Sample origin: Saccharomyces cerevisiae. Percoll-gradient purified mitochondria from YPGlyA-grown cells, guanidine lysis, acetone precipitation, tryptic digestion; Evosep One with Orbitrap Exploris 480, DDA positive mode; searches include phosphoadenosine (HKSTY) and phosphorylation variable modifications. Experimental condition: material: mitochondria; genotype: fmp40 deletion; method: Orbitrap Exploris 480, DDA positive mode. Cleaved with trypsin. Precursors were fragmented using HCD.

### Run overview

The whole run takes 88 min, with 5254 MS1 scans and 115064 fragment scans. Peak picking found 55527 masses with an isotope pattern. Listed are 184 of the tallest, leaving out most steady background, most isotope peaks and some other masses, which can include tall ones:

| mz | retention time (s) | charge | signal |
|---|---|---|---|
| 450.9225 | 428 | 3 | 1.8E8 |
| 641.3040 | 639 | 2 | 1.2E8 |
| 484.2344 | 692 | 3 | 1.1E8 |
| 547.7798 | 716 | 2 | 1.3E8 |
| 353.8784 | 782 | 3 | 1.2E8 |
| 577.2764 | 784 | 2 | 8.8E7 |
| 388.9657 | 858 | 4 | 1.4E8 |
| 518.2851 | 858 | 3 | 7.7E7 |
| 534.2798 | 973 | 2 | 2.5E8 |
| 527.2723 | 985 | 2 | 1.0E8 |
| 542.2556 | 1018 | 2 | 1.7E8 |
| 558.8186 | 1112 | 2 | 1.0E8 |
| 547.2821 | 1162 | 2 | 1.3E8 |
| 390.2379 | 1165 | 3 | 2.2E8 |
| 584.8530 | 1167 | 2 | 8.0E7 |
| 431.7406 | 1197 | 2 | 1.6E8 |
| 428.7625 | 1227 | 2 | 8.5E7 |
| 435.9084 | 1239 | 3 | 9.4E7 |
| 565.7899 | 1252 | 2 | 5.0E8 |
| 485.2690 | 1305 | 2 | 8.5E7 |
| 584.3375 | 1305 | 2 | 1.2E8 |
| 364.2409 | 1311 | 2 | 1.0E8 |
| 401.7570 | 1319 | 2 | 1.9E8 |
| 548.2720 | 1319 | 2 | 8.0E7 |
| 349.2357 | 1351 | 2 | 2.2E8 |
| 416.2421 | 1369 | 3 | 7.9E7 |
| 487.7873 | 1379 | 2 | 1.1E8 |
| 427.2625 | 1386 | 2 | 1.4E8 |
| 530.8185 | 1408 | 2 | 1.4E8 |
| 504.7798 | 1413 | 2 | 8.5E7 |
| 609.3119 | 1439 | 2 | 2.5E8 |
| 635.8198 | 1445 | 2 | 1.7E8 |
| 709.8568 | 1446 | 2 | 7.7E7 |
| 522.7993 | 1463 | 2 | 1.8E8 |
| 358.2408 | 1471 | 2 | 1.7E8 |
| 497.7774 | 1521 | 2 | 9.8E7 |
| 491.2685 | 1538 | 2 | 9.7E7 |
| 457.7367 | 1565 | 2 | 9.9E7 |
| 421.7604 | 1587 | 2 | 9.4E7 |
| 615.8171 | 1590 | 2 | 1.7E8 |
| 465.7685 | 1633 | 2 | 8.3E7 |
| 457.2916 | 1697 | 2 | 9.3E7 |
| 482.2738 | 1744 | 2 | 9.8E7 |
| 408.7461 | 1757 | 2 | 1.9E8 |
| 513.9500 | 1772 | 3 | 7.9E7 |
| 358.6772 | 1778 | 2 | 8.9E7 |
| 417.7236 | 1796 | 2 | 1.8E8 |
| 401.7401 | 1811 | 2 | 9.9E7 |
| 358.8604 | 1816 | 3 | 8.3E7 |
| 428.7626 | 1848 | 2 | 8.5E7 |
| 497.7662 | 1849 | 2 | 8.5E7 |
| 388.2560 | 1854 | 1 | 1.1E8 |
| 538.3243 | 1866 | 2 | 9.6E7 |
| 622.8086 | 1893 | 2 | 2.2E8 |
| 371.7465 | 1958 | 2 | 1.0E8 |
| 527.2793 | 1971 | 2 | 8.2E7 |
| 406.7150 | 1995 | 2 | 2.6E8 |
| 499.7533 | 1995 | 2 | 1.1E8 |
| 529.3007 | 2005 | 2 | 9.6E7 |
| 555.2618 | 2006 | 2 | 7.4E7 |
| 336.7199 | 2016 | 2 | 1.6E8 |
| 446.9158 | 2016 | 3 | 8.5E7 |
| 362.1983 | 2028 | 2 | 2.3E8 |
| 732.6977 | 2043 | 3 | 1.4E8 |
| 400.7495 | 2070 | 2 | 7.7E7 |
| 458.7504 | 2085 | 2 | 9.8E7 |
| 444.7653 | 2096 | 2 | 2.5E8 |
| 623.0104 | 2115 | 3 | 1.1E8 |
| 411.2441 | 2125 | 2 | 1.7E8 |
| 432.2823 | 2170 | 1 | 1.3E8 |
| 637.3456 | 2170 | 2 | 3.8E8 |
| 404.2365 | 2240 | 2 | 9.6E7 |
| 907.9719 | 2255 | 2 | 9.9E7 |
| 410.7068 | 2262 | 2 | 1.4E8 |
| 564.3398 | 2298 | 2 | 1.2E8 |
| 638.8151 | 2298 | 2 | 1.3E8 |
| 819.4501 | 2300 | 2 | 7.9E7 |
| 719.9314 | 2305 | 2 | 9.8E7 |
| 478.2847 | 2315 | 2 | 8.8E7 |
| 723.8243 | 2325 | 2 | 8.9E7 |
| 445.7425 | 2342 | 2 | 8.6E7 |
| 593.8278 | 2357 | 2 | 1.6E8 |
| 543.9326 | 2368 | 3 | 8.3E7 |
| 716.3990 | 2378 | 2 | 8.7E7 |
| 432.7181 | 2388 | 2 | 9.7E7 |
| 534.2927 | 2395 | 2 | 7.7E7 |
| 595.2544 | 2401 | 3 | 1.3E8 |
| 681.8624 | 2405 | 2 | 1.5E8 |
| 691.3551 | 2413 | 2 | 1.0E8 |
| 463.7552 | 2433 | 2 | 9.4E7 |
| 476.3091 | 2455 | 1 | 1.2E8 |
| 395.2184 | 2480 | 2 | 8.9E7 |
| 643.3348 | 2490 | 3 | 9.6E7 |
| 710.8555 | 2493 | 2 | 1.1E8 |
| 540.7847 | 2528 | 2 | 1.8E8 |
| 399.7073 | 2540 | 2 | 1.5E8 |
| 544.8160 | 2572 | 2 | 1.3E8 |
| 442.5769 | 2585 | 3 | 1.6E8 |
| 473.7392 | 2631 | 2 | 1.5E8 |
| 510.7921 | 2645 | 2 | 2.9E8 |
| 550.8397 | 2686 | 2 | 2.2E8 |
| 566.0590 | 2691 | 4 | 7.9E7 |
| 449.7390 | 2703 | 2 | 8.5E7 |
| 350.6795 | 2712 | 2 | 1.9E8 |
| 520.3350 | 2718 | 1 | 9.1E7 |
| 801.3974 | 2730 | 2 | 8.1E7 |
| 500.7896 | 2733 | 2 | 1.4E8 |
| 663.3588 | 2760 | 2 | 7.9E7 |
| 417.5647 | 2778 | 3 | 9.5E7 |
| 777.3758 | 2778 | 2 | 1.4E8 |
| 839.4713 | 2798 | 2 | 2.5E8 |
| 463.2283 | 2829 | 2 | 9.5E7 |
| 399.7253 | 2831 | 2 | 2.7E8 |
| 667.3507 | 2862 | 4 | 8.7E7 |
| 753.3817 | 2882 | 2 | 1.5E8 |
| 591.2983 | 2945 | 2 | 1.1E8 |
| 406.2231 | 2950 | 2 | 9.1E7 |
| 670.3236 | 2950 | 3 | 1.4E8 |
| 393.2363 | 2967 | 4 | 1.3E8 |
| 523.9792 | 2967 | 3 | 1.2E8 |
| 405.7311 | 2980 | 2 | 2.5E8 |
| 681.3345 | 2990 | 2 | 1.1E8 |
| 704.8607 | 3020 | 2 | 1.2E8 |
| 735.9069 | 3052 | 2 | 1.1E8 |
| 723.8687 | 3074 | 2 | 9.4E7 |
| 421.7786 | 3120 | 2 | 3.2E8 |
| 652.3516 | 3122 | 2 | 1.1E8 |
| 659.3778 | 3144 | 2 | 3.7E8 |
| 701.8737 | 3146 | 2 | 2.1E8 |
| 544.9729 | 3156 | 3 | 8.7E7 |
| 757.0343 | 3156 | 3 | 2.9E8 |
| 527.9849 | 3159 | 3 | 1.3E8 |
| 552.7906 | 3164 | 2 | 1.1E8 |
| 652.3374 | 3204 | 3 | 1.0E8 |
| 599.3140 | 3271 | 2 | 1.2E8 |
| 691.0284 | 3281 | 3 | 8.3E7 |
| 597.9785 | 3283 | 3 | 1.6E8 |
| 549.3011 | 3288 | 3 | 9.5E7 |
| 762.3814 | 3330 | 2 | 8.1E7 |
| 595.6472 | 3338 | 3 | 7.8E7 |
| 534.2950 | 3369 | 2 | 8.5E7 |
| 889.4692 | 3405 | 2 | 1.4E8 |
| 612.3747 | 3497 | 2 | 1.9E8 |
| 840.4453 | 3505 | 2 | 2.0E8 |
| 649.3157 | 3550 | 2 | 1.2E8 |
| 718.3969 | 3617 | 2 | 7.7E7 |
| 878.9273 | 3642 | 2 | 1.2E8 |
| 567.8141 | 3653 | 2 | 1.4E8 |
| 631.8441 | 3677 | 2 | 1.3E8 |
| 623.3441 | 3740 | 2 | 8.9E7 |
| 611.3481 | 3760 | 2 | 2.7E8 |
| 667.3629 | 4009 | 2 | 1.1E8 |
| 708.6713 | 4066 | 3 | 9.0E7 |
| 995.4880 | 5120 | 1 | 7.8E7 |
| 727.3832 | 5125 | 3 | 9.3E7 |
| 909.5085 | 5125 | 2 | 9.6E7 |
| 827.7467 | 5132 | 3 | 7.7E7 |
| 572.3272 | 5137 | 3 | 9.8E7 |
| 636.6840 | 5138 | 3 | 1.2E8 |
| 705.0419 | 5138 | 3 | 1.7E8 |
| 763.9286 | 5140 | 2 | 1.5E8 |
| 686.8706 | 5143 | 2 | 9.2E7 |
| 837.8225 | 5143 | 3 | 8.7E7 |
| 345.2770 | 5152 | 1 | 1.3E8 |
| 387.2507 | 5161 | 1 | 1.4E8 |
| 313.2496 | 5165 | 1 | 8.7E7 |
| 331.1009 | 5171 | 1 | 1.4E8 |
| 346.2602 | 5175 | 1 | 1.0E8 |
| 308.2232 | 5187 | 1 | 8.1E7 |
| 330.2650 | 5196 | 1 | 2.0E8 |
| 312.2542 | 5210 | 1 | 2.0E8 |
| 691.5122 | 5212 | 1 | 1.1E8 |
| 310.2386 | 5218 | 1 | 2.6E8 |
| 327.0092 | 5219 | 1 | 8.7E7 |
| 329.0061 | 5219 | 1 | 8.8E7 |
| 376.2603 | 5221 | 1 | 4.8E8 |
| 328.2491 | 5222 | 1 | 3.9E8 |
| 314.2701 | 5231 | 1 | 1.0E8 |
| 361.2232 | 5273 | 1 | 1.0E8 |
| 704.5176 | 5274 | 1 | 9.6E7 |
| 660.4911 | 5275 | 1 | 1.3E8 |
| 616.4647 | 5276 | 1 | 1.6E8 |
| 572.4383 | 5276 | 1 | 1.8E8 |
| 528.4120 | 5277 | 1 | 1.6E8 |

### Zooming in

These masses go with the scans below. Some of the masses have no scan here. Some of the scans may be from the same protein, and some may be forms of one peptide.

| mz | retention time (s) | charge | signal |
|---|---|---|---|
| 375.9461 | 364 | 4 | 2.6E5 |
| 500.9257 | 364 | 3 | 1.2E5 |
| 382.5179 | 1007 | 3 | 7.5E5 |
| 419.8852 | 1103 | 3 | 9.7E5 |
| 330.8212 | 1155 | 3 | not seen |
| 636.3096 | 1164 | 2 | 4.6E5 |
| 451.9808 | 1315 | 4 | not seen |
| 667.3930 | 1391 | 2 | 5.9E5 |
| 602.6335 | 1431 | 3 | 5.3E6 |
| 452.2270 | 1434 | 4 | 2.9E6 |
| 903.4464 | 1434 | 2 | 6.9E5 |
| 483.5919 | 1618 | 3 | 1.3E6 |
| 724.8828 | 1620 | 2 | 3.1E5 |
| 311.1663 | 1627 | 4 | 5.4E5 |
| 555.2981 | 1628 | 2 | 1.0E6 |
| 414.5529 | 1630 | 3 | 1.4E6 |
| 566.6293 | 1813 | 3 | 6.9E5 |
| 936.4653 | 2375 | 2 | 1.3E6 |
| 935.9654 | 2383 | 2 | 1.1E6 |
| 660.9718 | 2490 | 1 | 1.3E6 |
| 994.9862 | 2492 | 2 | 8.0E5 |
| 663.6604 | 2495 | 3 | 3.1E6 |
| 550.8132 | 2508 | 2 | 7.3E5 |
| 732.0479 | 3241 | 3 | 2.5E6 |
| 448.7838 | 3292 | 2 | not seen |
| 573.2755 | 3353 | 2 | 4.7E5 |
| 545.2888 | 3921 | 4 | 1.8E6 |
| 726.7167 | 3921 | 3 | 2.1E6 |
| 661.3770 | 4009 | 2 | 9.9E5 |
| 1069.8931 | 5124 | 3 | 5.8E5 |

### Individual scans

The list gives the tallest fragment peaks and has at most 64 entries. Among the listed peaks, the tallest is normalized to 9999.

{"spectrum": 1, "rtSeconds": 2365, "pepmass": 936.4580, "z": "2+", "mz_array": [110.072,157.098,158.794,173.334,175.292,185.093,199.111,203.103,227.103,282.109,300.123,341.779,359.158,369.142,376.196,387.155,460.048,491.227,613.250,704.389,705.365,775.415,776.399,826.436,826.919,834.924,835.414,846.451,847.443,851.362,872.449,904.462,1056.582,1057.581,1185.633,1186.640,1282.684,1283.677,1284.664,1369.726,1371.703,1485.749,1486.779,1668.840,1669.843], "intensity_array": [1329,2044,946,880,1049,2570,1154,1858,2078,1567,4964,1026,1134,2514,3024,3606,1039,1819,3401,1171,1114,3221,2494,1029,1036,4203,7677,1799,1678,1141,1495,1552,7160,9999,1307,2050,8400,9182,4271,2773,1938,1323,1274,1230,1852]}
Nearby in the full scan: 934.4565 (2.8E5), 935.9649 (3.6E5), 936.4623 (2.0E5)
Fragment assignments:
m/z 376.196: y3 +SNR
m/z 491.227: y4 +N[+0.9840]
m/z 705.365: y6 +TL
m/z 776.399: y7 +A
m/z 847.443: y8 +A
m/z 1057.581: y10 +PL
m/z 1186.640: y11 +E
m/z 1283.677: y12 +P
m/z 1485.749: y14 +DS
m/z 1669.843: y16 +PS
m/z 835.414: y16++
m/z 203.103: b2 +TT
m/z 185.093: b2-H2O
m/z 282.109: internal PSD-H2O
m/z 300.123: internal PSD
m/z 387.155: internal PSDS
m/z 613.250: internal PSDSPE
First choice: TTPSDSPEPLAATLN[+0.9840]SNR [85%] or something else [15%]

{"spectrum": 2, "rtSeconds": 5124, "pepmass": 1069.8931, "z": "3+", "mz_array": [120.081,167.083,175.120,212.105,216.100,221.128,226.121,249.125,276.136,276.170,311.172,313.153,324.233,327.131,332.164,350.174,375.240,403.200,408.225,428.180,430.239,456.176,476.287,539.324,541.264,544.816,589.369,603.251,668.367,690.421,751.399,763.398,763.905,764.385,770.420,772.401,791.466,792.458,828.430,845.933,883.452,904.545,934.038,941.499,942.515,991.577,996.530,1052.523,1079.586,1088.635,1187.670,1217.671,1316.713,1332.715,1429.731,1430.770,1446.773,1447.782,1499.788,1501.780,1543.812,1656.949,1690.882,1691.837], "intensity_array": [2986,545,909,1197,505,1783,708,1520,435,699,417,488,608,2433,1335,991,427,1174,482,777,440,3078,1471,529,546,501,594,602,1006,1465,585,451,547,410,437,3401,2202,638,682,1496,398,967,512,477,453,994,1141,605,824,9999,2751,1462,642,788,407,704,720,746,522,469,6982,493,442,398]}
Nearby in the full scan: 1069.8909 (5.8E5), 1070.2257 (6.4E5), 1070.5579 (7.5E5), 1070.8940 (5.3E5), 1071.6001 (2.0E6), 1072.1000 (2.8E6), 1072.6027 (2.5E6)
Fragment assignments:
m/z 175.120: y1 +R
m/z 276.170: y2 +T
m/z 375.240: y3 +V
m/z 476.287: y4 +T
m/z 589.369: y5 +I
m/z 690.421: y6 +T
m/z 791.466: y7 +T
m/z 904.545: y8 +L
m/z 991.577: y9 +S
m/z 1088.635: y10 +P
m/z 544.816: y10++
m/z 1217.671: y11 +E
m/z 1332.715: y12 +D
m/z 1446.773: y13 +N
m/z 1543.812: y14 +P
m/z 772.401: y14++
m/z 1690.882: y15 +F
m/z 845.933: y15++
m/z 1429.731: y26++
m/z 249.125: b2 +TF
m/z 350.174: b3 +T
m/z 763.398: y14-H2O++
m/z 763.905: y14-NH3++
m/z 332.164: b3-H2O
m/z 403.200: b4-H2O
m/z 828.430: b8-H2O
m/z 941.499: b9-H2O
m/z 942.515: b9-NH3
m/z 1499.788: b14-H2O
m/z 221.128: a2
m/z 212.105: internal PN
m/z 216.100: internal QS
m/z 226.121: internal PQ
m/z 313.153: internal PQS
m/z 327.131: internal PND
m/z 456.176: internal PNDE
m/z 539.324: internal PQSLL
m/z 668.367: internal PQSLLE
m/z 120.081: Imm-F
m/z 1447.782: y13 13C
First choice: TFTAPQSLLETNLTFPNDEPSLTTITVTR [99%]

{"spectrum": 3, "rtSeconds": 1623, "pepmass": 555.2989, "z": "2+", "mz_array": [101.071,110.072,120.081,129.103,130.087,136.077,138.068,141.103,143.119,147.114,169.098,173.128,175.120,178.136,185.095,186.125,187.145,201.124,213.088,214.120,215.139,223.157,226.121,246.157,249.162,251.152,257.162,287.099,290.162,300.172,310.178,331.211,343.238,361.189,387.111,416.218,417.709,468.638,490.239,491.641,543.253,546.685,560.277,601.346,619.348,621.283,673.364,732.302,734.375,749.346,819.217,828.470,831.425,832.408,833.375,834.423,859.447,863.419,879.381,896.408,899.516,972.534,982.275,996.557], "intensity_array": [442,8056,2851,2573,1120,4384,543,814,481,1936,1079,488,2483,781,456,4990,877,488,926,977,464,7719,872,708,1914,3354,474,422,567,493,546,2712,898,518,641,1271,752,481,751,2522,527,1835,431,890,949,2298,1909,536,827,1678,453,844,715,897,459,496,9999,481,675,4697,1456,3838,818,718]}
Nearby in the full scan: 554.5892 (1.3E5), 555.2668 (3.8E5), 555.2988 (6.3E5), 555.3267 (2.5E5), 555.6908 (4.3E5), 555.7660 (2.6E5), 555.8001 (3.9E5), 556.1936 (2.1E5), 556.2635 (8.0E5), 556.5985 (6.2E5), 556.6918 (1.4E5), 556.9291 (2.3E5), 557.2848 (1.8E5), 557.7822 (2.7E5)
Fragment assignments:
m/z 175.120: y1 +R
m/z 331.211: y3 +GV
m/z 560.277: y5 +ND
m/z 673.364: y6 +I
m/z 859.447: y7 +W
m/z 972.534: y8 +I
m/z 251.152: b2 +HI
m/z 257.162: y2-NH3
m/z 543.253: y5-NH3
m/z 223.157: a2
m/z 287.099: internal NDG
m/z 300.172: internal IW
m/z 110.072: Imm-H
First choice: HIWINDGVR [99%]
Probably mixed in: NVFQMNSNR [z=2] - b2 214.120, b3 361.189, y4 490.239, y5 621.283, y7 896.408

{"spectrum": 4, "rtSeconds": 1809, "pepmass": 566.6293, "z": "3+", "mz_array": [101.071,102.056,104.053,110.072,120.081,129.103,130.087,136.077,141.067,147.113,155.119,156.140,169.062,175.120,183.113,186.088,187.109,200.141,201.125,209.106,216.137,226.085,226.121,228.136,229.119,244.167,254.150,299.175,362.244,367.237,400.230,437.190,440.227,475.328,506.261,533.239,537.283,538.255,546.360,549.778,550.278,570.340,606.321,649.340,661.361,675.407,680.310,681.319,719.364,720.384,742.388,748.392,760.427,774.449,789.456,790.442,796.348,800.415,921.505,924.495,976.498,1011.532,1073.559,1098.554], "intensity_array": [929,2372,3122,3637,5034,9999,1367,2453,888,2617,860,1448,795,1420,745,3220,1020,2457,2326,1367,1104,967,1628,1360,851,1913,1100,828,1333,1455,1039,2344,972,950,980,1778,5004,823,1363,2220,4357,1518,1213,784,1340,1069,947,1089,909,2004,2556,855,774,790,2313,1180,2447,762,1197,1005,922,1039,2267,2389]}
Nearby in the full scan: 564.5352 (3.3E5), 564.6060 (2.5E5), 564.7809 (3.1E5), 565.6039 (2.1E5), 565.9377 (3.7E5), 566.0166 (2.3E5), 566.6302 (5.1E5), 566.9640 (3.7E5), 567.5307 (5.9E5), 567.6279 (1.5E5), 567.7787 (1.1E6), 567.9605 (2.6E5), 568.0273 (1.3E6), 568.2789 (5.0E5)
Fragment assignments:
m/z 147.113: y1 +K
m/z 362.244: y3 +SK
m/z 475.328: y4 +I
m/z 546.360: y5 +A
m/z 675.407: y6 +E
m/z 789.456: y7 +N
m/z 209.106: b2 +AH
m/z 437.190: b4 +NN
m/z 550.278: b5 +I
m/z 681.319: b6 +M
m/z 796.348: b7 +D
m/z 129.103: y1-H2O
m/z 130.087: y1-NH3
m/z 533.239: b5-NH3
m/z 102.056: Imm-E
m/z 104.053: Imm-M
m/z 110.072: Imm-H
First choice: AHNNIMDINEAISKK [99%]

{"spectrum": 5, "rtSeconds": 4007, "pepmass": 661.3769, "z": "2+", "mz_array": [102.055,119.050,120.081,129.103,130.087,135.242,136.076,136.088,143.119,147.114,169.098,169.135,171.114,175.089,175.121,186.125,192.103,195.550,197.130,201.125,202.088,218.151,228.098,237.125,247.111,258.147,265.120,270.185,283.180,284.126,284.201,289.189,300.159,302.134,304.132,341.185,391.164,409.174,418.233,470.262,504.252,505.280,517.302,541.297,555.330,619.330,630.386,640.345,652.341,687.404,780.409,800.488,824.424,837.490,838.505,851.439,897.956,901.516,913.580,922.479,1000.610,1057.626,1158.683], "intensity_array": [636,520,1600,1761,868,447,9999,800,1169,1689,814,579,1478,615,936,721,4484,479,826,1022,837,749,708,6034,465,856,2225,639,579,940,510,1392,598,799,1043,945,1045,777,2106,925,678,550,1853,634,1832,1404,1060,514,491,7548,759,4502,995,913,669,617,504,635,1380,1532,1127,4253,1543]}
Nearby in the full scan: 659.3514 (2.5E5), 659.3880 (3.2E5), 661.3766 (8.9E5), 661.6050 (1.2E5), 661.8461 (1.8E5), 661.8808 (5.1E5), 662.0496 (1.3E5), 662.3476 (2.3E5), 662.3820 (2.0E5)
Fragment assignments:
m/z 147.114: y1 +K
m/z 218.151: y2 +A
m/z 289.189: y3 +A
m/z 418.233: y4 +E
m/z 517.302: y5 +V
m/z 630.386: y6 +L
m/z 687.404: y7 +G
m/z 800.488: y8 +I
m/z 913.580: y9 +L
m/z 1000.610: y10 +S
m/z 1057.626: y11 +G
m/z 1158.683: y12 +T
m/z 265.120: b2 +YT
m/z 409.174: b4 +GS
m/z 129.103: y1-H2O
m/z 130.087: y1-NH3
m/z 201.125: y2-NH3
m/z 247.111: b2-H2O
m/z 304.132: b3-H2O
m/z 391.164: b4-H2O
m/z 504.252: b5-H2O
m/z 237.125: a2
m/z 143.119: internal IG-CO
m/z 171.114: internal IG
m/z 258.147: internal GSL
m/z 270.185: internal GLV
m/z 284.201: internal LIG
m/z 300.159: internal VEA
m/z 102.055: Imm-E
m/z 136.076: Imm-Y
First choice: YTGSLIGLVEAAK [99%]

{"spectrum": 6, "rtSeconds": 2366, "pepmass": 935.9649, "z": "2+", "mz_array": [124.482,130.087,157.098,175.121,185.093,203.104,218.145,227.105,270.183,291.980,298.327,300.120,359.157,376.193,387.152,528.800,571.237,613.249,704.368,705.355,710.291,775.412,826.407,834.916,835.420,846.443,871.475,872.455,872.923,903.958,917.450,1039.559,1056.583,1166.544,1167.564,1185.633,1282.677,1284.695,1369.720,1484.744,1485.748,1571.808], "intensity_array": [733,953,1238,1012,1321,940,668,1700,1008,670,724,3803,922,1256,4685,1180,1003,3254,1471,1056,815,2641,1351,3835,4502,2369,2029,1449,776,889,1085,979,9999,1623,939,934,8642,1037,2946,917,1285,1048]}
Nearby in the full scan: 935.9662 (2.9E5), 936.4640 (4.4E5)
Relative to scan 1, this peptide measures about 0.99 Da lighter. The peaks in common include scan 1's b2 and y3. Shifted by that mass: that scan's y6 to 704.368, y7 to 775.412, y8 to 846.443, y10 to 1056.583, y11 to 1185.633.
Fragment assignments:
m/z 175.121: y1 +R
m/z 376.193: y3 +SN
m/z 704.368: y6 +TLN
m/z 775.412: y7 +A
m/z 846.443: y8 +A
m/z 1056.583: y10 +PL
m/z 528.800: y10++
m/z 1185.633: y11 +E
m/z 1282.677: y12 +P
m/z 1369.720: y13 +S
m/z 1484.744: y14 +D
m/z 834.916: y16++ +PS
m/z 203.104: b2 +TT
m/z 1167.564: b12
m/z 1039.559: y10-NH3
m/z 826.407: y16-NH3++
m/z 185.093: b2-H2O
m/z 571.237: b6-H2O
m/z 227.105: internal PE
m/z 300.120: internal PSD
m/z 387.152: internal PSDS
m/z 613.249: internal PSDSPE
m/z 835.420: y16++ 13C
m/z 1485.748: y14 13C
First choice: TTPSDSPEPLAATLNSNR [99%]

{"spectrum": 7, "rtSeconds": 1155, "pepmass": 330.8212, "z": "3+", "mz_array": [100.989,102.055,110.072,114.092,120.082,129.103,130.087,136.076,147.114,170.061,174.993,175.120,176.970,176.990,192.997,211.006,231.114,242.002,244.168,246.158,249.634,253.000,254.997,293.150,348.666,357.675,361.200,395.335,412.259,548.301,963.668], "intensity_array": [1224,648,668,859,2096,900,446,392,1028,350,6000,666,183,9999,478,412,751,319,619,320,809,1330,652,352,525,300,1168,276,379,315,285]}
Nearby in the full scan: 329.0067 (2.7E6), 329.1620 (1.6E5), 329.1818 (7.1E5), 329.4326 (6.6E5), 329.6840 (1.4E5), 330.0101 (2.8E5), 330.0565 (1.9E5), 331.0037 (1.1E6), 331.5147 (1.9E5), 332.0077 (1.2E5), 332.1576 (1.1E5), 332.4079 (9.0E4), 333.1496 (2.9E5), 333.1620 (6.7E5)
Fragment assignments:
m/z 175.120: y1 +R
m/z 361.200: y2 +W
m/z 249.634: y3++ +H
m/z 293.150: y4++ +S
m/z 357.675: y5++ +E
m/z 348.666: y5-H2O++
m/z 102.055: a1
m/z 110.072: Imm-H
m/z 120.082: Imm-F
First choice: EFESHWR [99%]

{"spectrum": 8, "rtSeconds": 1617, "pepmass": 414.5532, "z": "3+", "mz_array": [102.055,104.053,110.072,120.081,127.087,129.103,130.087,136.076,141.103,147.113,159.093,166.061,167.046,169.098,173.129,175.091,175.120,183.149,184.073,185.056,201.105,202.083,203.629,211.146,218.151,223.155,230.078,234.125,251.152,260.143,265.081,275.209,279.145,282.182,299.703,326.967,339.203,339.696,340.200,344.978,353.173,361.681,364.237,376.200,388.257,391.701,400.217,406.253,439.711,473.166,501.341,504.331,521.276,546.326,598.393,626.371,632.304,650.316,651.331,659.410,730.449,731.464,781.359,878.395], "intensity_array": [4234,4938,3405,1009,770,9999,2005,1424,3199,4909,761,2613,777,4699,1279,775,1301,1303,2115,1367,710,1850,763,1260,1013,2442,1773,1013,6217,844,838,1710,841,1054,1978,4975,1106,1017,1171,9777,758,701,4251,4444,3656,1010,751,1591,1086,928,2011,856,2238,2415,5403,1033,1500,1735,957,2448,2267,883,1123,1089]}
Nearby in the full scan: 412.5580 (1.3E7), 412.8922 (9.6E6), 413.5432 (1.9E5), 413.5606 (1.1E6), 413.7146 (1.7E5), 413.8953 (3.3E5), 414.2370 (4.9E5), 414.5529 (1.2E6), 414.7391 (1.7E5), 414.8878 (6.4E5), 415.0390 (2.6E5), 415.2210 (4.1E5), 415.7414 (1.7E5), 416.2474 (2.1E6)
Fragment assignments:
m/z 147.113: y1 +K
m/z 275.209: y2 +K
m/z 406.253: y3 +M
m/z 203.629: y3++
m/z 521.276: y4 +D
m/z 650.316: y5 +E
m/z 781.359: y6 +M
m/z 439.711: y7++ +P
m/z 251.152: b2 +IH
m/z 364.237: b3 +L
m/z 129.103: y1-H2O
m/z 130.087: y1-NH3
m/z 632.304: y5-H2O
m/z 223.155: a2
m/z 102.055: Imm-E
m/z 104.053: Imm-M
m/z 110.072: Imm-H
First choice: IHLPMEDMKK [99%]

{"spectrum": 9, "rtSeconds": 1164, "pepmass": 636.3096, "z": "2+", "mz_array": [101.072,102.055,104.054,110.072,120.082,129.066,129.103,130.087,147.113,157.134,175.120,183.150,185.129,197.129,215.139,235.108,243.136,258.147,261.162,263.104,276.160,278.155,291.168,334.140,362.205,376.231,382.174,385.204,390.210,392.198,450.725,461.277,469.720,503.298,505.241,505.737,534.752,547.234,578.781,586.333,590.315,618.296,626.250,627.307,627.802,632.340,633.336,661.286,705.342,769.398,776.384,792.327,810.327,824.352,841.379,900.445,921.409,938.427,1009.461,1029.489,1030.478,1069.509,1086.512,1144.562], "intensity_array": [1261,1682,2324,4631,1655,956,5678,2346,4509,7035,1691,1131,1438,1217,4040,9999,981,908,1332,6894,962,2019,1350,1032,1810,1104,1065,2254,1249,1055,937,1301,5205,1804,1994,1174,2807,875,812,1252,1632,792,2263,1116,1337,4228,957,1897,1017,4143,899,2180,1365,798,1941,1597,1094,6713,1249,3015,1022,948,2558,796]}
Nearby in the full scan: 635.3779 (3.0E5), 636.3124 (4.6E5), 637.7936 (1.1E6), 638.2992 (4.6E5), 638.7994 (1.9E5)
Fragment assignments:
m/z 175.120: y1 +R
m/z 390.210: y3 +NT
m/z 503.298: y4 +I
m/z 632.340: y5 +E
m/z 769.398: y6 +H
m/z 385.204: y6++
m/z 900.445: y7 +M
m/z 450.725: y7++
m/z 1029.489: y8 +E
m/z 243.136: b2 +EI
m/z 102.055: a1
m/z 215.139: a2
m/z 627.307: p-H2O++
m/z 627.802: p-NH3++
m/z 104.054: Imm-M
m/z 110.072: Imm-H
First choice: EIEMHEINTR [99%]

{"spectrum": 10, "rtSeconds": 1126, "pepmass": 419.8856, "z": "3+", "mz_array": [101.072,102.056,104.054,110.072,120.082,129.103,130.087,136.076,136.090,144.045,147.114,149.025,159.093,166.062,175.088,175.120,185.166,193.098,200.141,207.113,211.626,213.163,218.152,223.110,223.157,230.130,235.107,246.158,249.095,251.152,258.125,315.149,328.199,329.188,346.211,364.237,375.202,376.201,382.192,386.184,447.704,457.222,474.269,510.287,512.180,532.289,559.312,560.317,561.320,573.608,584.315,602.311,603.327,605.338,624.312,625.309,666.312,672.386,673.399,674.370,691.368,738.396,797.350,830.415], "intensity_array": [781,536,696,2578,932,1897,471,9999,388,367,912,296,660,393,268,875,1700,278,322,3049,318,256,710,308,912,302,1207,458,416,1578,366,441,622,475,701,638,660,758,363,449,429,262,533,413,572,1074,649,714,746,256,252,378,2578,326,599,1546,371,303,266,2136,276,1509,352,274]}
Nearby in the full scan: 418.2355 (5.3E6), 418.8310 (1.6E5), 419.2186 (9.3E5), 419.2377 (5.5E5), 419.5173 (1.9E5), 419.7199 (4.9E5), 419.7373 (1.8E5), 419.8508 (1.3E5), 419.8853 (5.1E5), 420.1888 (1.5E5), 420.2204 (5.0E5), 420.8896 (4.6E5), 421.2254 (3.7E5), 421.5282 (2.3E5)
Against scan 8, the neutral mass is about 16.00 Da heavier. The peaks in common include that scan's b2, b3 and y1. Moved by the same mass, divided by the ion's charge: that scan's y3++ to 211.626, y5 to 666.312, y6 to 797.350, y7++ to 447.704.
Fragment assignments:
m/z 147.114: y1 +K
m/z 211.626: y3++ +M[+15.9949]K
m/z 666.312: y5 +ED
m/z 797.350: y6 +M
m/z 447.704: y7++ +P
m/z 382.192: y9+++ +HL
m/z 251.152: b2 +IH
m/z 364.237: b3 +L
m/z 129.103: y1-H2O
m/z 130.087: y1-NH3
m/z 830.415: y7-CH4SO
m/z 223.157: a2
m/z 102.056: Imm-E
m/z 104.054: Imm-M
m/z 110.072: Imm-H
First choice: IHLPMEDM[+15.9949]KK [90%] or IHLPM[+15.9949]EDMKK [5%]
Too few site-determining ions to place the modification firmly.

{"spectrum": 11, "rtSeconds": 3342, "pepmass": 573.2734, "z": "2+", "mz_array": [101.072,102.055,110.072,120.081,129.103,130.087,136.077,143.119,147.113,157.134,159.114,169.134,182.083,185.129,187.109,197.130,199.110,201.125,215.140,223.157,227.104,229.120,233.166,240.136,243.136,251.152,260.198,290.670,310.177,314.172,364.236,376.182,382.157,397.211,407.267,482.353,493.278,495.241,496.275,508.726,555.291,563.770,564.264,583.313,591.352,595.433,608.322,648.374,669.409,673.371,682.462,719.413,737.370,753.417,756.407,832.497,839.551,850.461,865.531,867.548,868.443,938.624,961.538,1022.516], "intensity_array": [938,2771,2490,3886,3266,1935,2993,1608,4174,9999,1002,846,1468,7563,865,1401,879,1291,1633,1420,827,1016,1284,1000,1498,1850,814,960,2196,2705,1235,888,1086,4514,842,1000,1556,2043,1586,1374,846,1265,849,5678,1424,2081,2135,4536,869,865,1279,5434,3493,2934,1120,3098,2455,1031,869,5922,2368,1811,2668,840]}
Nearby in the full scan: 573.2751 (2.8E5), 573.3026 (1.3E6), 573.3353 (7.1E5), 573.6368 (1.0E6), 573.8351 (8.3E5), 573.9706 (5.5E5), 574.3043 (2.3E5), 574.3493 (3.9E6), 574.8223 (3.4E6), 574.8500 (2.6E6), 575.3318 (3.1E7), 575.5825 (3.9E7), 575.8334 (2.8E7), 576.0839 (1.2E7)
Against scan 10, the neutral mass is about 112.10 Da lighter. Recurring here: that scan's b2, b3 and y1.
Fragment assignments:
m/z 147.113: y1 +K
m/z 251.152: b2 +IH
m/z 364.236: b3 +L
m/z 608.322: b5 +PM[+15.9949]
m/z 737.370: b6 +E
m/z 129.103: y1-H2O
m/z 130.087: y1-NH3
m/z 673.371: b6-CH4SO
m/z 223.157: a2
m/z 564.264: p-H2O++
m/z 102.055: Imm-E
m/z 110.072: Imm-H
First choice: IHLPM[+15.9949]EDM[+15.9949]K [90%]
Probably mixed in: ALELAGPSFIK [z=2] - b2 185.129, y2 260.198, b3 314.172, y3 407.267, y5 591.352, y6 648.374, y7 719.413, y8 832.497, y9 961.538

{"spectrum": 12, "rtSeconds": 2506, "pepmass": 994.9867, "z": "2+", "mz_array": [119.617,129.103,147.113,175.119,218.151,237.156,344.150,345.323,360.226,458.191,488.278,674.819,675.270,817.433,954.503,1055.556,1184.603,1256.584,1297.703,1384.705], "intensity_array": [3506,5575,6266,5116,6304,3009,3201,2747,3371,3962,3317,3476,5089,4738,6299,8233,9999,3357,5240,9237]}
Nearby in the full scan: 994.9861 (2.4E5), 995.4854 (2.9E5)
Fragment assignments:
m/z 147.113: y1 +K
m/z 218.151: y2 +A
m/z 360.226: y4 +AA
m/z 488.278: y5 +Q
m/z 817.433: y8 +TDI
m/z 954.503: y9 +H
m/z 1055.556: y10 +T
m/z 1184.603: y11 +E
m/z 1297.703: y12 +L
m/z 1384.705: y13 +S
m/z 344.150: b3 +LDD
m/z 458.191: b4 +N
m/z 129.103: y1-H2O
m/z 675.270: b6-NH3
First choice: LDDNFSLETHTDIQAAAK [99%]

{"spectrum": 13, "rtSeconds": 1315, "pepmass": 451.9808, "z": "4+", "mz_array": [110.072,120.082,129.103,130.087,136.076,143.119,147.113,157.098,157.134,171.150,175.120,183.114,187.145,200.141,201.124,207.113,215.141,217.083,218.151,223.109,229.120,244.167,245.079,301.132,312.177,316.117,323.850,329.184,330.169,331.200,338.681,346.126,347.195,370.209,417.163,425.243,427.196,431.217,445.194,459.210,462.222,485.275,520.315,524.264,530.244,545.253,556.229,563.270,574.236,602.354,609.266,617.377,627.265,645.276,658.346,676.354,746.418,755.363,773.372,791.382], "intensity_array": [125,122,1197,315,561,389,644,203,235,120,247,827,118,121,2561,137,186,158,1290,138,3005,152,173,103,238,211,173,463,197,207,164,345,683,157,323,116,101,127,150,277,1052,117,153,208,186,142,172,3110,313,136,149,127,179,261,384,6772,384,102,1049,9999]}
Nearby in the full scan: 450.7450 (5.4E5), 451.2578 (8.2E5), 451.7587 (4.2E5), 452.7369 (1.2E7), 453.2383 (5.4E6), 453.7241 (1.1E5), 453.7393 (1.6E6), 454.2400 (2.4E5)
Fragment assignments:
m/z 175.120: y1 +R
m/z 312.177: y2 +H
m/z 427.196: y3 +D
m/z 524.264: y4 +P
m/z 143.119: a2
m/z 110.072: Imm-H
First choice: GLLSAEHTTLNGSPDHR [90%]
Probably mixed in: IDLTDEAK [z=2] - y1 147.113, y2 218.151, b2 229.120, y3 347.195, y4 462.222, y5 563.270, y6 676.354, y7 791.382

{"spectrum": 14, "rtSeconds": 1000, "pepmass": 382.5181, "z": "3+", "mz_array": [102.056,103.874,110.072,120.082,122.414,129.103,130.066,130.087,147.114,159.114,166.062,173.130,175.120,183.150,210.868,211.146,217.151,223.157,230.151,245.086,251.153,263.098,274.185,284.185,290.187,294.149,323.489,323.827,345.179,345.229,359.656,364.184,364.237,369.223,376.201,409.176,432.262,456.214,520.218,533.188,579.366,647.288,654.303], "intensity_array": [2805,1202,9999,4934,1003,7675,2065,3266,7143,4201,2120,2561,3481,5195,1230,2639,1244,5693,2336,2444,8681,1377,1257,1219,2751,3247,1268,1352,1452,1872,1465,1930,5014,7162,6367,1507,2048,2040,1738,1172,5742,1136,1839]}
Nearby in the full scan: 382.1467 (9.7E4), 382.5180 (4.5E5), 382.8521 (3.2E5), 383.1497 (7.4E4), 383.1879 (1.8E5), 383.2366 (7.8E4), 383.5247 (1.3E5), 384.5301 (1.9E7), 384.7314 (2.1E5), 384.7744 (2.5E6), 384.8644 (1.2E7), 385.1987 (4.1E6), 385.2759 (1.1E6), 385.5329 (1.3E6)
Same neutral mass as scan 11, in a different charge state, but 39 min earlier. The peaks in common include scan 11's b2, b3 and y1.
Fragment assignments:
m/z 147.114: y1 +K
m/z 294.149: y2 +M[+15.9949]
m/z 409.176: y3 +D
m/z 251.153: b2 +IH
m/z 364.237: b3 +L
m/z 129.103: y1-H2O
m/z 130.087: y1-NH3
m/z 230.151: y2-CH4SO
m/z 345.179: y3-CH4SO
m/z 223.157: a2
m/z 102.056: Imm-E
m/z 110.072: Imm-H
First choice: IHLPM[+15.9949]EDM[+15.9949]K [98%]

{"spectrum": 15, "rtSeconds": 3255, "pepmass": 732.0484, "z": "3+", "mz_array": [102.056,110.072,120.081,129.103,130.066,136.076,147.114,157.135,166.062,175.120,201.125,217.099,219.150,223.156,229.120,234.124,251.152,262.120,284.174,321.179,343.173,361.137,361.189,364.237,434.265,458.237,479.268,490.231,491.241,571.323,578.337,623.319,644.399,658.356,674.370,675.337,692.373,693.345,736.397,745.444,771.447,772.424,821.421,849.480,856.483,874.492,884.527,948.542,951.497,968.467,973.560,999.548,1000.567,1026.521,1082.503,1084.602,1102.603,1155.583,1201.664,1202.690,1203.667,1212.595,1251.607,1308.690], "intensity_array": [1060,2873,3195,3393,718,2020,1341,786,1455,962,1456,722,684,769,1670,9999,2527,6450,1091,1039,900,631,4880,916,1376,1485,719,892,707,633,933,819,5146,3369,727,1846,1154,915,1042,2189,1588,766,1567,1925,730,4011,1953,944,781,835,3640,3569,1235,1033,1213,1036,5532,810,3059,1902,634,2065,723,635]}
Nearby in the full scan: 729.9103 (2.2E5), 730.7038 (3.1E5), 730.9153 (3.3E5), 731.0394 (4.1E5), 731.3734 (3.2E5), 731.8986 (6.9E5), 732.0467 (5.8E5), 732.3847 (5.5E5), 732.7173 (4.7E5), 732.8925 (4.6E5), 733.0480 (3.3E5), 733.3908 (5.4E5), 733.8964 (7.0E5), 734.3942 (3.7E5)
Fragment assignments:
m/z 147.114: y1 +K
m/z 284.174: y2 +H
m/z 458.237: y4 +SS
m/z 571.323: y5 +I
m/z 658.356: y6 +S
m/z 771.447: y7 +L
m/z 884.527: y8 +L
m/z 999.548: y9 +D
m/z 251.152: b2 +IH
m/z 364.237: b3 +I
m/z 479.268: b4 +D
m/z 578.337: b5 +V
m/z 692.373: b6 +N
m/z 821.421: b7 +E
m/z 968.467: b8 +M[+15.9949]
m/z 1082.503: b9 +N
m/z 129.103: y1-H2O
m/z 674.370: b6-H2O
m/z 223.156: a2
m/z 102.056: Imm-E
m/z 110.072: Imm-H
First choice: IHIDVNEM[+15.9949]NIDLLSISSHK [99%]
Probably mixed in: NFVEVETPILSSK [z=2] - b2 262.120, y3 321.179, b3 361.189, y4 434.265, b4 490.231, y6 644.399, y8 874.492, y9 973.560, y10 1102.603

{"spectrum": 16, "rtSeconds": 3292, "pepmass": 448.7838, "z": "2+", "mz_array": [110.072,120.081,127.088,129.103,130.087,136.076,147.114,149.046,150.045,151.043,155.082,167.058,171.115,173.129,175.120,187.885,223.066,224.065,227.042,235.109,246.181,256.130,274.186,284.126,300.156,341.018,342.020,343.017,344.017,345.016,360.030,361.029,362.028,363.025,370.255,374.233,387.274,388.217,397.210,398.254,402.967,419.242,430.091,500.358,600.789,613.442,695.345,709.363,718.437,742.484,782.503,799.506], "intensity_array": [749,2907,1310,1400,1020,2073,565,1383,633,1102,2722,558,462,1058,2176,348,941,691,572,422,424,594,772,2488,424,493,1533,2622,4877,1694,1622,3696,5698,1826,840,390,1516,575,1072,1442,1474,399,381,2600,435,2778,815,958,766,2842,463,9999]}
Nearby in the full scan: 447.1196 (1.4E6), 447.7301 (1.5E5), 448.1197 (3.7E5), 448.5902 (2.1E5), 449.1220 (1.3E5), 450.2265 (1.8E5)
Fragment assignments:
m/z 175.120: y1 +R
m/z 274.186: y2 +V
m/z 387.274: y3 +L
m/z 500.358: y4 +I
m/z 613.442: y5 +L
m/z 742.484: y6 +E
m/z 799.506: y7 +G
m/z 155.082: b2 +PG
m/z 284.126: b3 +E
m/z 397.210: b4 +L
m/z 127.088: a2
m/z 256.130: a3
m/z 300.156: internal GEL
First choice: PGELILVR [99%]

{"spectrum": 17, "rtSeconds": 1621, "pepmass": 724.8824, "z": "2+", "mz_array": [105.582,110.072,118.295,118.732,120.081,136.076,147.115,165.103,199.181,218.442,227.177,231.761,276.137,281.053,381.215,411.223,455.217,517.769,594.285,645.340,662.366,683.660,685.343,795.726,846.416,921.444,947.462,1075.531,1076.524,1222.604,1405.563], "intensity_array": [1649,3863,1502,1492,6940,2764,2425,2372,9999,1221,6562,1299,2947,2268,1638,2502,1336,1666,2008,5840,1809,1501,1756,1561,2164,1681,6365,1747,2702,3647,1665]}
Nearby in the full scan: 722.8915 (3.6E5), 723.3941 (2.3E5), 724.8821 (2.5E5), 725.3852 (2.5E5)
Fragment assignments:
m/z 147.115: y1 +K
m/z 411.223: y3 +YT
m/z 645.340: y5 +PH
m/z 846.416: y7 +SN
m/z 947.462: y8 +T
m/z 1075.531: y9 +Q
m/z 1222.604: y10 +F
m/z 227.177: b2 +IL
m/z 199.181: a2
m/z 276.137: internal FQ
m/z 110.072: Imm-H
m/z 120.081: Imm-F
m/z 136.076: Imm-Y
First choice: ILFQTSNPHYTK [99%]

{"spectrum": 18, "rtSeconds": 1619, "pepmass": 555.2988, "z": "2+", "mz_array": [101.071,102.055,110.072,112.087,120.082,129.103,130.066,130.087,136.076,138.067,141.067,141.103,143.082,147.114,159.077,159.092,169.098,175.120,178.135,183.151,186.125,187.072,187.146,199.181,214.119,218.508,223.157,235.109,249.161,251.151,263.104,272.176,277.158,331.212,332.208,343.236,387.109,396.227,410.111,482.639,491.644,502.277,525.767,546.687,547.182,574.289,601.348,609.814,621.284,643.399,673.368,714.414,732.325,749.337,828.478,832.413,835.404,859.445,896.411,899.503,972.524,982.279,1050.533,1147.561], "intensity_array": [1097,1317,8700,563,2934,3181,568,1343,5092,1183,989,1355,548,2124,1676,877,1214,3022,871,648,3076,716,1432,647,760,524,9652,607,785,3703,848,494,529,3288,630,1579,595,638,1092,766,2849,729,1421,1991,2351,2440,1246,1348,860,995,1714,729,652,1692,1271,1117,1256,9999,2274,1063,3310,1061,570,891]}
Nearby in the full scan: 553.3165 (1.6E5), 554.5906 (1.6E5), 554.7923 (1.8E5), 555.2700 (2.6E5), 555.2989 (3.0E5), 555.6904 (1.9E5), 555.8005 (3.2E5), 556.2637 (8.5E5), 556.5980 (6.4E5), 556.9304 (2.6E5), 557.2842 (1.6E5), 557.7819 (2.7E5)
Same precursor as scan 3 and at about the same time. The peaks in common include scan 3's b2, y1, y3, y6, y7 and y8.
Fragment assignments:
m/z 175.120: y1 +R
m/z 331.212: y3 +GV
m/z 673.368: y6 +IND
m/z 859.445: y7 +W
m/z 972.524: y8 +I
m/z 251.151: b2 +HI
m/z 223.157: a2
m/z 110.072: Imm-H
m/z 112.087: Imm-R-NH3
m/z 159.092: Imm-W
First choice: HIWINDGVR [99%]

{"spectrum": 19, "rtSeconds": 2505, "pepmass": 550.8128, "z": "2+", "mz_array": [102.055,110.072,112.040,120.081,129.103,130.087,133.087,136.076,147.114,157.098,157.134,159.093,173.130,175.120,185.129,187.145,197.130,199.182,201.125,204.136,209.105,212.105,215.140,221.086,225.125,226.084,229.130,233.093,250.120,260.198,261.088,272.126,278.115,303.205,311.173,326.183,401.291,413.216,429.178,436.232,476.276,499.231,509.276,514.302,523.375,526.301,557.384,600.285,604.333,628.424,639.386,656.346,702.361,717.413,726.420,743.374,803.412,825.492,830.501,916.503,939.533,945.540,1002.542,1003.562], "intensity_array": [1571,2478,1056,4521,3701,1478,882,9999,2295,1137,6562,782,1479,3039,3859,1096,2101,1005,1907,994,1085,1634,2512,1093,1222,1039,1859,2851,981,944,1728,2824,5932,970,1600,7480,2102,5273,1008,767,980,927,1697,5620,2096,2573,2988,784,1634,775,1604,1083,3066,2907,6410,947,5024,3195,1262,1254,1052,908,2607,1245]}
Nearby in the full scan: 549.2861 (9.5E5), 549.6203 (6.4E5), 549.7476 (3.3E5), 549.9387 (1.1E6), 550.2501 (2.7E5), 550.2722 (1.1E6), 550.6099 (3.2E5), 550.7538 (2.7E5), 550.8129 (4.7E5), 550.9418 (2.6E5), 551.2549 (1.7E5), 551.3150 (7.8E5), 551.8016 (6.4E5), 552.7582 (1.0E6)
Fragment assignments:
m/z 147.114: y1 +K
m/z 204.136: y2 +G
m/z 303.205: y3 +V
m/z 514.302: y5 +PN
m/z 702.361: y7 +GM
m/z 803.412: y8 +T
m/z 916.503: y9 +I
m/z 185.129: b2 +AL
m/z 129.103: y1-H2O
m/z 130.087: y1-NH3
m/z 157.134: a2
m/z 311.173: internal PNV
First choice: ALITGMPNVGK [99%]

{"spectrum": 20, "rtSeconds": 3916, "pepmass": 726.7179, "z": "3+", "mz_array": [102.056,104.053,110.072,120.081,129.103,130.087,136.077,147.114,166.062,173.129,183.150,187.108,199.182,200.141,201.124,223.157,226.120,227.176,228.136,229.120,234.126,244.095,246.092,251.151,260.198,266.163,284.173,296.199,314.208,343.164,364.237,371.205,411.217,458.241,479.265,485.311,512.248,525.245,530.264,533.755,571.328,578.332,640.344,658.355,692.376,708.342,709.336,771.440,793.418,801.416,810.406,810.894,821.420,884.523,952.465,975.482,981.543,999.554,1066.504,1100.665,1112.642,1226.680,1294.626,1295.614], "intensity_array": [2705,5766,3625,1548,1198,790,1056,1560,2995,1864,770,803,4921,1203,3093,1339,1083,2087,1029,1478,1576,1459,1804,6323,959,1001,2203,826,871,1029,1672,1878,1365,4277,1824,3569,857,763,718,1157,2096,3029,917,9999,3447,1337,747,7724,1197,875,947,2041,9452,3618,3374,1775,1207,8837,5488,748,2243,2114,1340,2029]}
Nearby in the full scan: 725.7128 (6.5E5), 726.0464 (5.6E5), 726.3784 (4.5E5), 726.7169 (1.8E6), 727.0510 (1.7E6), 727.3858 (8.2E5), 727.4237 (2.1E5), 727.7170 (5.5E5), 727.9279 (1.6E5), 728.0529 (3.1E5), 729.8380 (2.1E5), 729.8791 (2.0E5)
Relative to scan 15, this peptide measures about 15.99 Da lighter. Recurring here: scan 15's y1, y2, y4, y5, y6, y7, y8 and y9. Moved by the same mass: scan 15's b8 to 952.465, b9 to 1066.504.
Fragment assignments:
m/z 147.114: y1 +K
m/z 284.173: y2 +H
m/z 371.205: y3 +S
m/z 458.241: y4 +S
m/z 571.328: y5 +I
m/z 658.355: y6 +S
m/z 771.440: y7 +L
m/z 884.523: y8 +L
m/z 999.554: y9 +D
m/z 1112.642: y10 +I
m/z 1226.680: y11 +N
m/z 251.151: b2 +IH
m/z 364.237: b3 +I
m/z 479.265: b4 +D
m/z 578.332: b5 +V
m/z 692.376: b6 +N
m/z 821.420: b7 +E
m/z 411.217: b7++
m/z 952.465: b8 +M
m/z 1066.504: b9 +N
m/z 533.755: b9++
m/z 1294.626: b11 +ID
m/z 129.103: y1-H2O
m/z 130.087: y1-NH3
m/z 266.163: y2-H2O
m/z 640.344: y6-H2O
m/z 981.543: y9-H2O
m/z 525.245: b9-NH3++
m/z 223.157: a2
m/z 173.129: internal LS-CO
m/z 199.182: internal LL-CO
m/z 200.141: internal NI-CO
m/z 201.124: internal LS
m/z 227.176: internal LL
m/z 228.136: internal NI
m/z 229.120: internal ID
m/z 244.095: internal NE
m/z 246.092: internal MN
m/z 296.199: internal LLS-H2O
m/z 314.208: internal LLS
m/z 343.164: internal VNE
m/z 102.056: Imm-E
m/z 104.053: Imm-M
m/z 110.072: Imm-H
First choice: IHIDVNEMNIDLLSISSHK [99%]

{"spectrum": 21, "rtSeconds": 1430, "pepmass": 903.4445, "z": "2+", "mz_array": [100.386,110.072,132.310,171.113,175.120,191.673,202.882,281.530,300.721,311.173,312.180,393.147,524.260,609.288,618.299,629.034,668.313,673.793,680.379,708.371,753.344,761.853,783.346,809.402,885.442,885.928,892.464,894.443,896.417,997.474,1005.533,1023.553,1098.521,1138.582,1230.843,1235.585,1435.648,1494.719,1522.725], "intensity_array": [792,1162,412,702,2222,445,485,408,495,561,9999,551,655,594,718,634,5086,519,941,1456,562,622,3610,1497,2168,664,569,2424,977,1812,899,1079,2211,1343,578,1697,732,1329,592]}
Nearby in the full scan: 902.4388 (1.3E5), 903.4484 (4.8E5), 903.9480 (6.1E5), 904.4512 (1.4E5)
Relative to scan 13, this peptide measures about 0.98 Da heavier. Recurring here: scan 13's y1, y2 and y4.
Fragment assignments:
m/z 175.120: y1 +R
m/z 312.180: y2 +H
m/z 524.260: y4 +PD
m/z 668.313: y6 +GS
m/z 783.346: y7 +N[+0.9840]
m/z 896.417: y8 +L
m/z 997.474: y9 +T
m/z 1098.521: y10 +T
m/z 1235.585: y11 +H
m/z 618.299: y11++
m/z 1435.648: y13 +AE
m/z 761.853: y14++ +S
m/z 171.113: b2 +GL
m/z 708.371: b7
m/z 1023.553: b10 +TTL
m/z 1138.582: b11 +N[+0.9840]
m/z 1494.719: b15
m/z 609.288: y11-H2O++
m/z 753.344: y14-NH3++
m/z 892.464: b9-H2O
m/z 1005.533: b10-H2O
m/z 680.379: a7
m/z 894.443: p-H2O++
m/z 110.072: Imm-H
First choice: GLLSAEHTTLN[+0.9840]GSPDHR [99%]

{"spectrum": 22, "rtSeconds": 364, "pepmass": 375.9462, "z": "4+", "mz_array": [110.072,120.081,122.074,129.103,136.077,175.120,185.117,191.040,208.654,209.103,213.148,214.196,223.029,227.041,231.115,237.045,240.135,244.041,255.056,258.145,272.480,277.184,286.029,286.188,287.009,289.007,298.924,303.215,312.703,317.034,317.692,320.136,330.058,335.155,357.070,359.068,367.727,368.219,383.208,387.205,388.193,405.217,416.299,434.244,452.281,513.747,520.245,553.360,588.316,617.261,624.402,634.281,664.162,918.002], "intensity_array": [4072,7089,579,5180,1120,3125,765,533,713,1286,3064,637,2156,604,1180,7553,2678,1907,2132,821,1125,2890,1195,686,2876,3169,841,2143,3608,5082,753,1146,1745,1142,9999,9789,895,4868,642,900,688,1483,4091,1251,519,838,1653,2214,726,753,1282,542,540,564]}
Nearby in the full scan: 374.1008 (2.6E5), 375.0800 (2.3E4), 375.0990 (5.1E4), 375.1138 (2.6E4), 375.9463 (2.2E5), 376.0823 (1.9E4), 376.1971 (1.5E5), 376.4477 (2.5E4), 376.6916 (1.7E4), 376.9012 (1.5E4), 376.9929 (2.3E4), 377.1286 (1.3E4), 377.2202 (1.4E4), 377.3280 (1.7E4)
Fragment assignments:
m/z 175.120: y1 +R
m/z 303.215: y2 +K
m/z 416.299: y3 +I
m/z 208.654: y3++
m/z 553.360: y4 +H
m/z 277.184: y4++
m/z 624.402: y5 +A
m/z 312.703: y5++
m/z 434.244: y7++ +DQ
m/z 258.145: b2 +KE
m/z 405.217: b3 +F
m/z 520.245: b4 +D
m/z 634.281: b5 +N
m/z 286.188: y2-NH3
m/z 368.219: y6-NH3++
m/z 240.135: b2-H2O
m/z 387.205: b3-H2O
m/z 388.193: b3-NH3
m/z 617.261: b5-NH3
m/z 110.072: Imm-H
m/z 120.081: Imm-F
First choice: KEFDNDQAHIKR [99%]

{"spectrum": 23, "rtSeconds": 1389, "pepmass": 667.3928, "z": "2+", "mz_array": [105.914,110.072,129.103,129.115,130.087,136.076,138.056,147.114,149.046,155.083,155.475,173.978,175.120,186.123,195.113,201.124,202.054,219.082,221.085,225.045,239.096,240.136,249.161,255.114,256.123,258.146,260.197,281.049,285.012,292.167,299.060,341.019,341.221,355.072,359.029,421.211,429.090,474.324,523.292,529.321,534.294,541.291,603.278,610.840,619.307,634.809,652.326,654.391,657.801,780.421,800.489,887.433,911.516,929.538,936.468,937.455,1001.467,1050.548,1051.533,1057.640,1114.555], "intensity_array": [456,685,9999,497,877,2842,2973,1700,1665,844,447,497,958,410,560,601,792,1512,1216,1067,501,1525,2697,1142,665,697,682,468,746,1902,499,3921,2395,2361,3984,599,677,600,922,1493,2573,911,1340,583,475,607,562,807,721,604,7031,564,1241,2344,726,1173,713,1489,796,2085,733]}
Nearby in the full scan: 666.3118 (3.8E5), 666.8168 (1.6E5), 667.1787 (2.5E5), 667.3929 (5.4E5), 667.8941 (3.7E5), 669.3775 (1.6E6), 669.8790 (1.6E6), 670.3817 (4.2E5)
Fragment assignments:
m/z 147.114: y1 +K
m/z 260.197: y2 +I
m/z 474.324: y4 +TL
m/z 800.489: y8
m/z 929.538: y9 +E
m/z 1057.640: y10 +K
m/z 529.321: y10++
m/z 610.840: y11++ +Y
m/z 534.294: b4
m/z 129.103: y1-H2O
m/z 130.087: y1-NH3
m/z 911.516: y9-H2O
m/z 249.161: a2
m/z 421.211: internal YKE
m/z 136.076: Imm-Y
First choice: IYKEPASATLIK [99%]

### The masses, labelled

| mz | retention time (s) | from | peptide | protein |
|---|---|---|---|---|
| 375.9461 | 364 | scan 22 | KEFDNDQAHIKR | NFS1 |
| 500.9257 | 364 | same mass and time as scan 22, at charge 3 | KEFDNDQAHIKR | NFS1 |
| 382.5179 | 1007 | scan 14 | IHLPM[+15.9949]EDM[+15.9949]K | MRPS8 |
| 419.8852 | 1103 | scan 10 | IHLPMEDM[+15.9949]KK (site uncertain) | MRPS8 |
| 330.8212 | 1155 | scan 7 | EFESHWR | LEU5 |
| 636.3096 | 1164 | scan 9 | EIEMHEINTR | PNT1 |
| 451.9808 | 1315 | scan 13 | GLLSAEHTTLNGSPDHR | NFS1 |
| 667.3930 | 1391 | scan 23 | IYKEPASATLIK | LEU5 |
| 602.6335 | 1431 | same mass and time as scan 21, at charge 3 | GLLSAEHTTLN[+0.9840]GSPDHR | NFS1 |
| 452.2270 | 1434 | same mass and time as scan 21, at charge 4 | GLLSAEHTTLN[+0.9840]GSPDHR | NFS1 |
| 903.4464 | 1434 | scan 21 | GLLSAEHTTLN[+0.9840]GSPDHR | NFS1 |
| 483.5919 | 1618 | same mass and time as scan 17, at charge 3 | ILFQTSNPHYTK | LEU5 |
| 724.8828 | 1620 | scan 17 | ILFQTSNPHYTK | LEU5 |
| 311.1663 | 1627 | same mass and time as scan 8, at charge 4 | IHLPMEDMKK | MRPS8 |
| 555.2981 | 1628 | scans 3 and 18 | HIWINDGVR | LEU5 |
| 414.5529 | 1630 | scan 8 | IHLPMEDMKK | MRPS8 |
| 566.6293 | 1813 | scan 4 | AHNNIMDINEAISKK | MRPS8 |
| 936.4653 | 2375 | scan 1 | TTPSDSPEPLAATLN[+0.9840]SNR | PNT1 |
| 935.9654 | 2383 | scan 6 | TTPSDSPEPLAATLNSNR | PNT1 |
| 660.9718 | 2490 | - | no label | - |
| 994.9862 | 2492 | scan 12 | LDDNFSLETHTDIQAAAK | NFS1 |
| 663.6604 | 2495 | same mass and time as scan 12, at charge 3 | LDDNFSLETHTDIQAAAK | NFS1 |
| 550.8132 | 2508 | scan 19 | ALITGMPNVGK | MTG1 |
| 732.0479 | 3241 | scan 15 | IHIDVNEM[+15.9949]NIDLLSISSHK | NFS1 |
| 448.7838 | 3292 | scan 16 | PGELILVR | MRPS8 |
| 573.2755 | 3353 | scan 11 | IHLPM[+15.9949]EDM[+15.9949]K | MRPS8 |
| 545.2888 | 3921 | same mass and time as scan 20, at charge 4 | IHIDVNEMNIDLLSISSHK | NFS1 |
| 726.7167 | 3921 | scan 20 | IHIDVNEMNIDLLSISSHK | NFS1 |
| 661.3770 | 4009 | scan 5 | YTGSLIGLVEAAK | LEU5 |
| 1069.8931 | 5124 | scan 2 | TFTAPQSLLETNLTFPNDEPSLTTITVTR | MIX23 |

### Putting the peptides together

- Scans 1, 6 and 9: 2 peptides of Pentamidine resistance factor, mitochondrial (PNT1, P38969). These scans cover residues 57-74 and 151-160 of its 423 residues.
- Scans 3, 5, 7, 17, 18 and 23: 5 peptides of Mitochondrial carrier protein LEU5 (LEU5, P38702). These scans cover residues 59-92, 128-134 and 178-189 of its 357 residues.
- Scans 4, 8, 10, 11, 14 and 16: 4 peptides of Small ribosomal subunit protein uS8m (MRPS8, Q03799). These scans cover residues 99-108 and 123-145 of its 155 residues.
- Scans 12, 13, 15, 20, 21 and 22: 4 peptides of Cysteine desulfurase, mitochondrial (NFS1, P25374). These scans cover residues 43-60, 281-299, 354-365 and 373-389 of its 497 residues.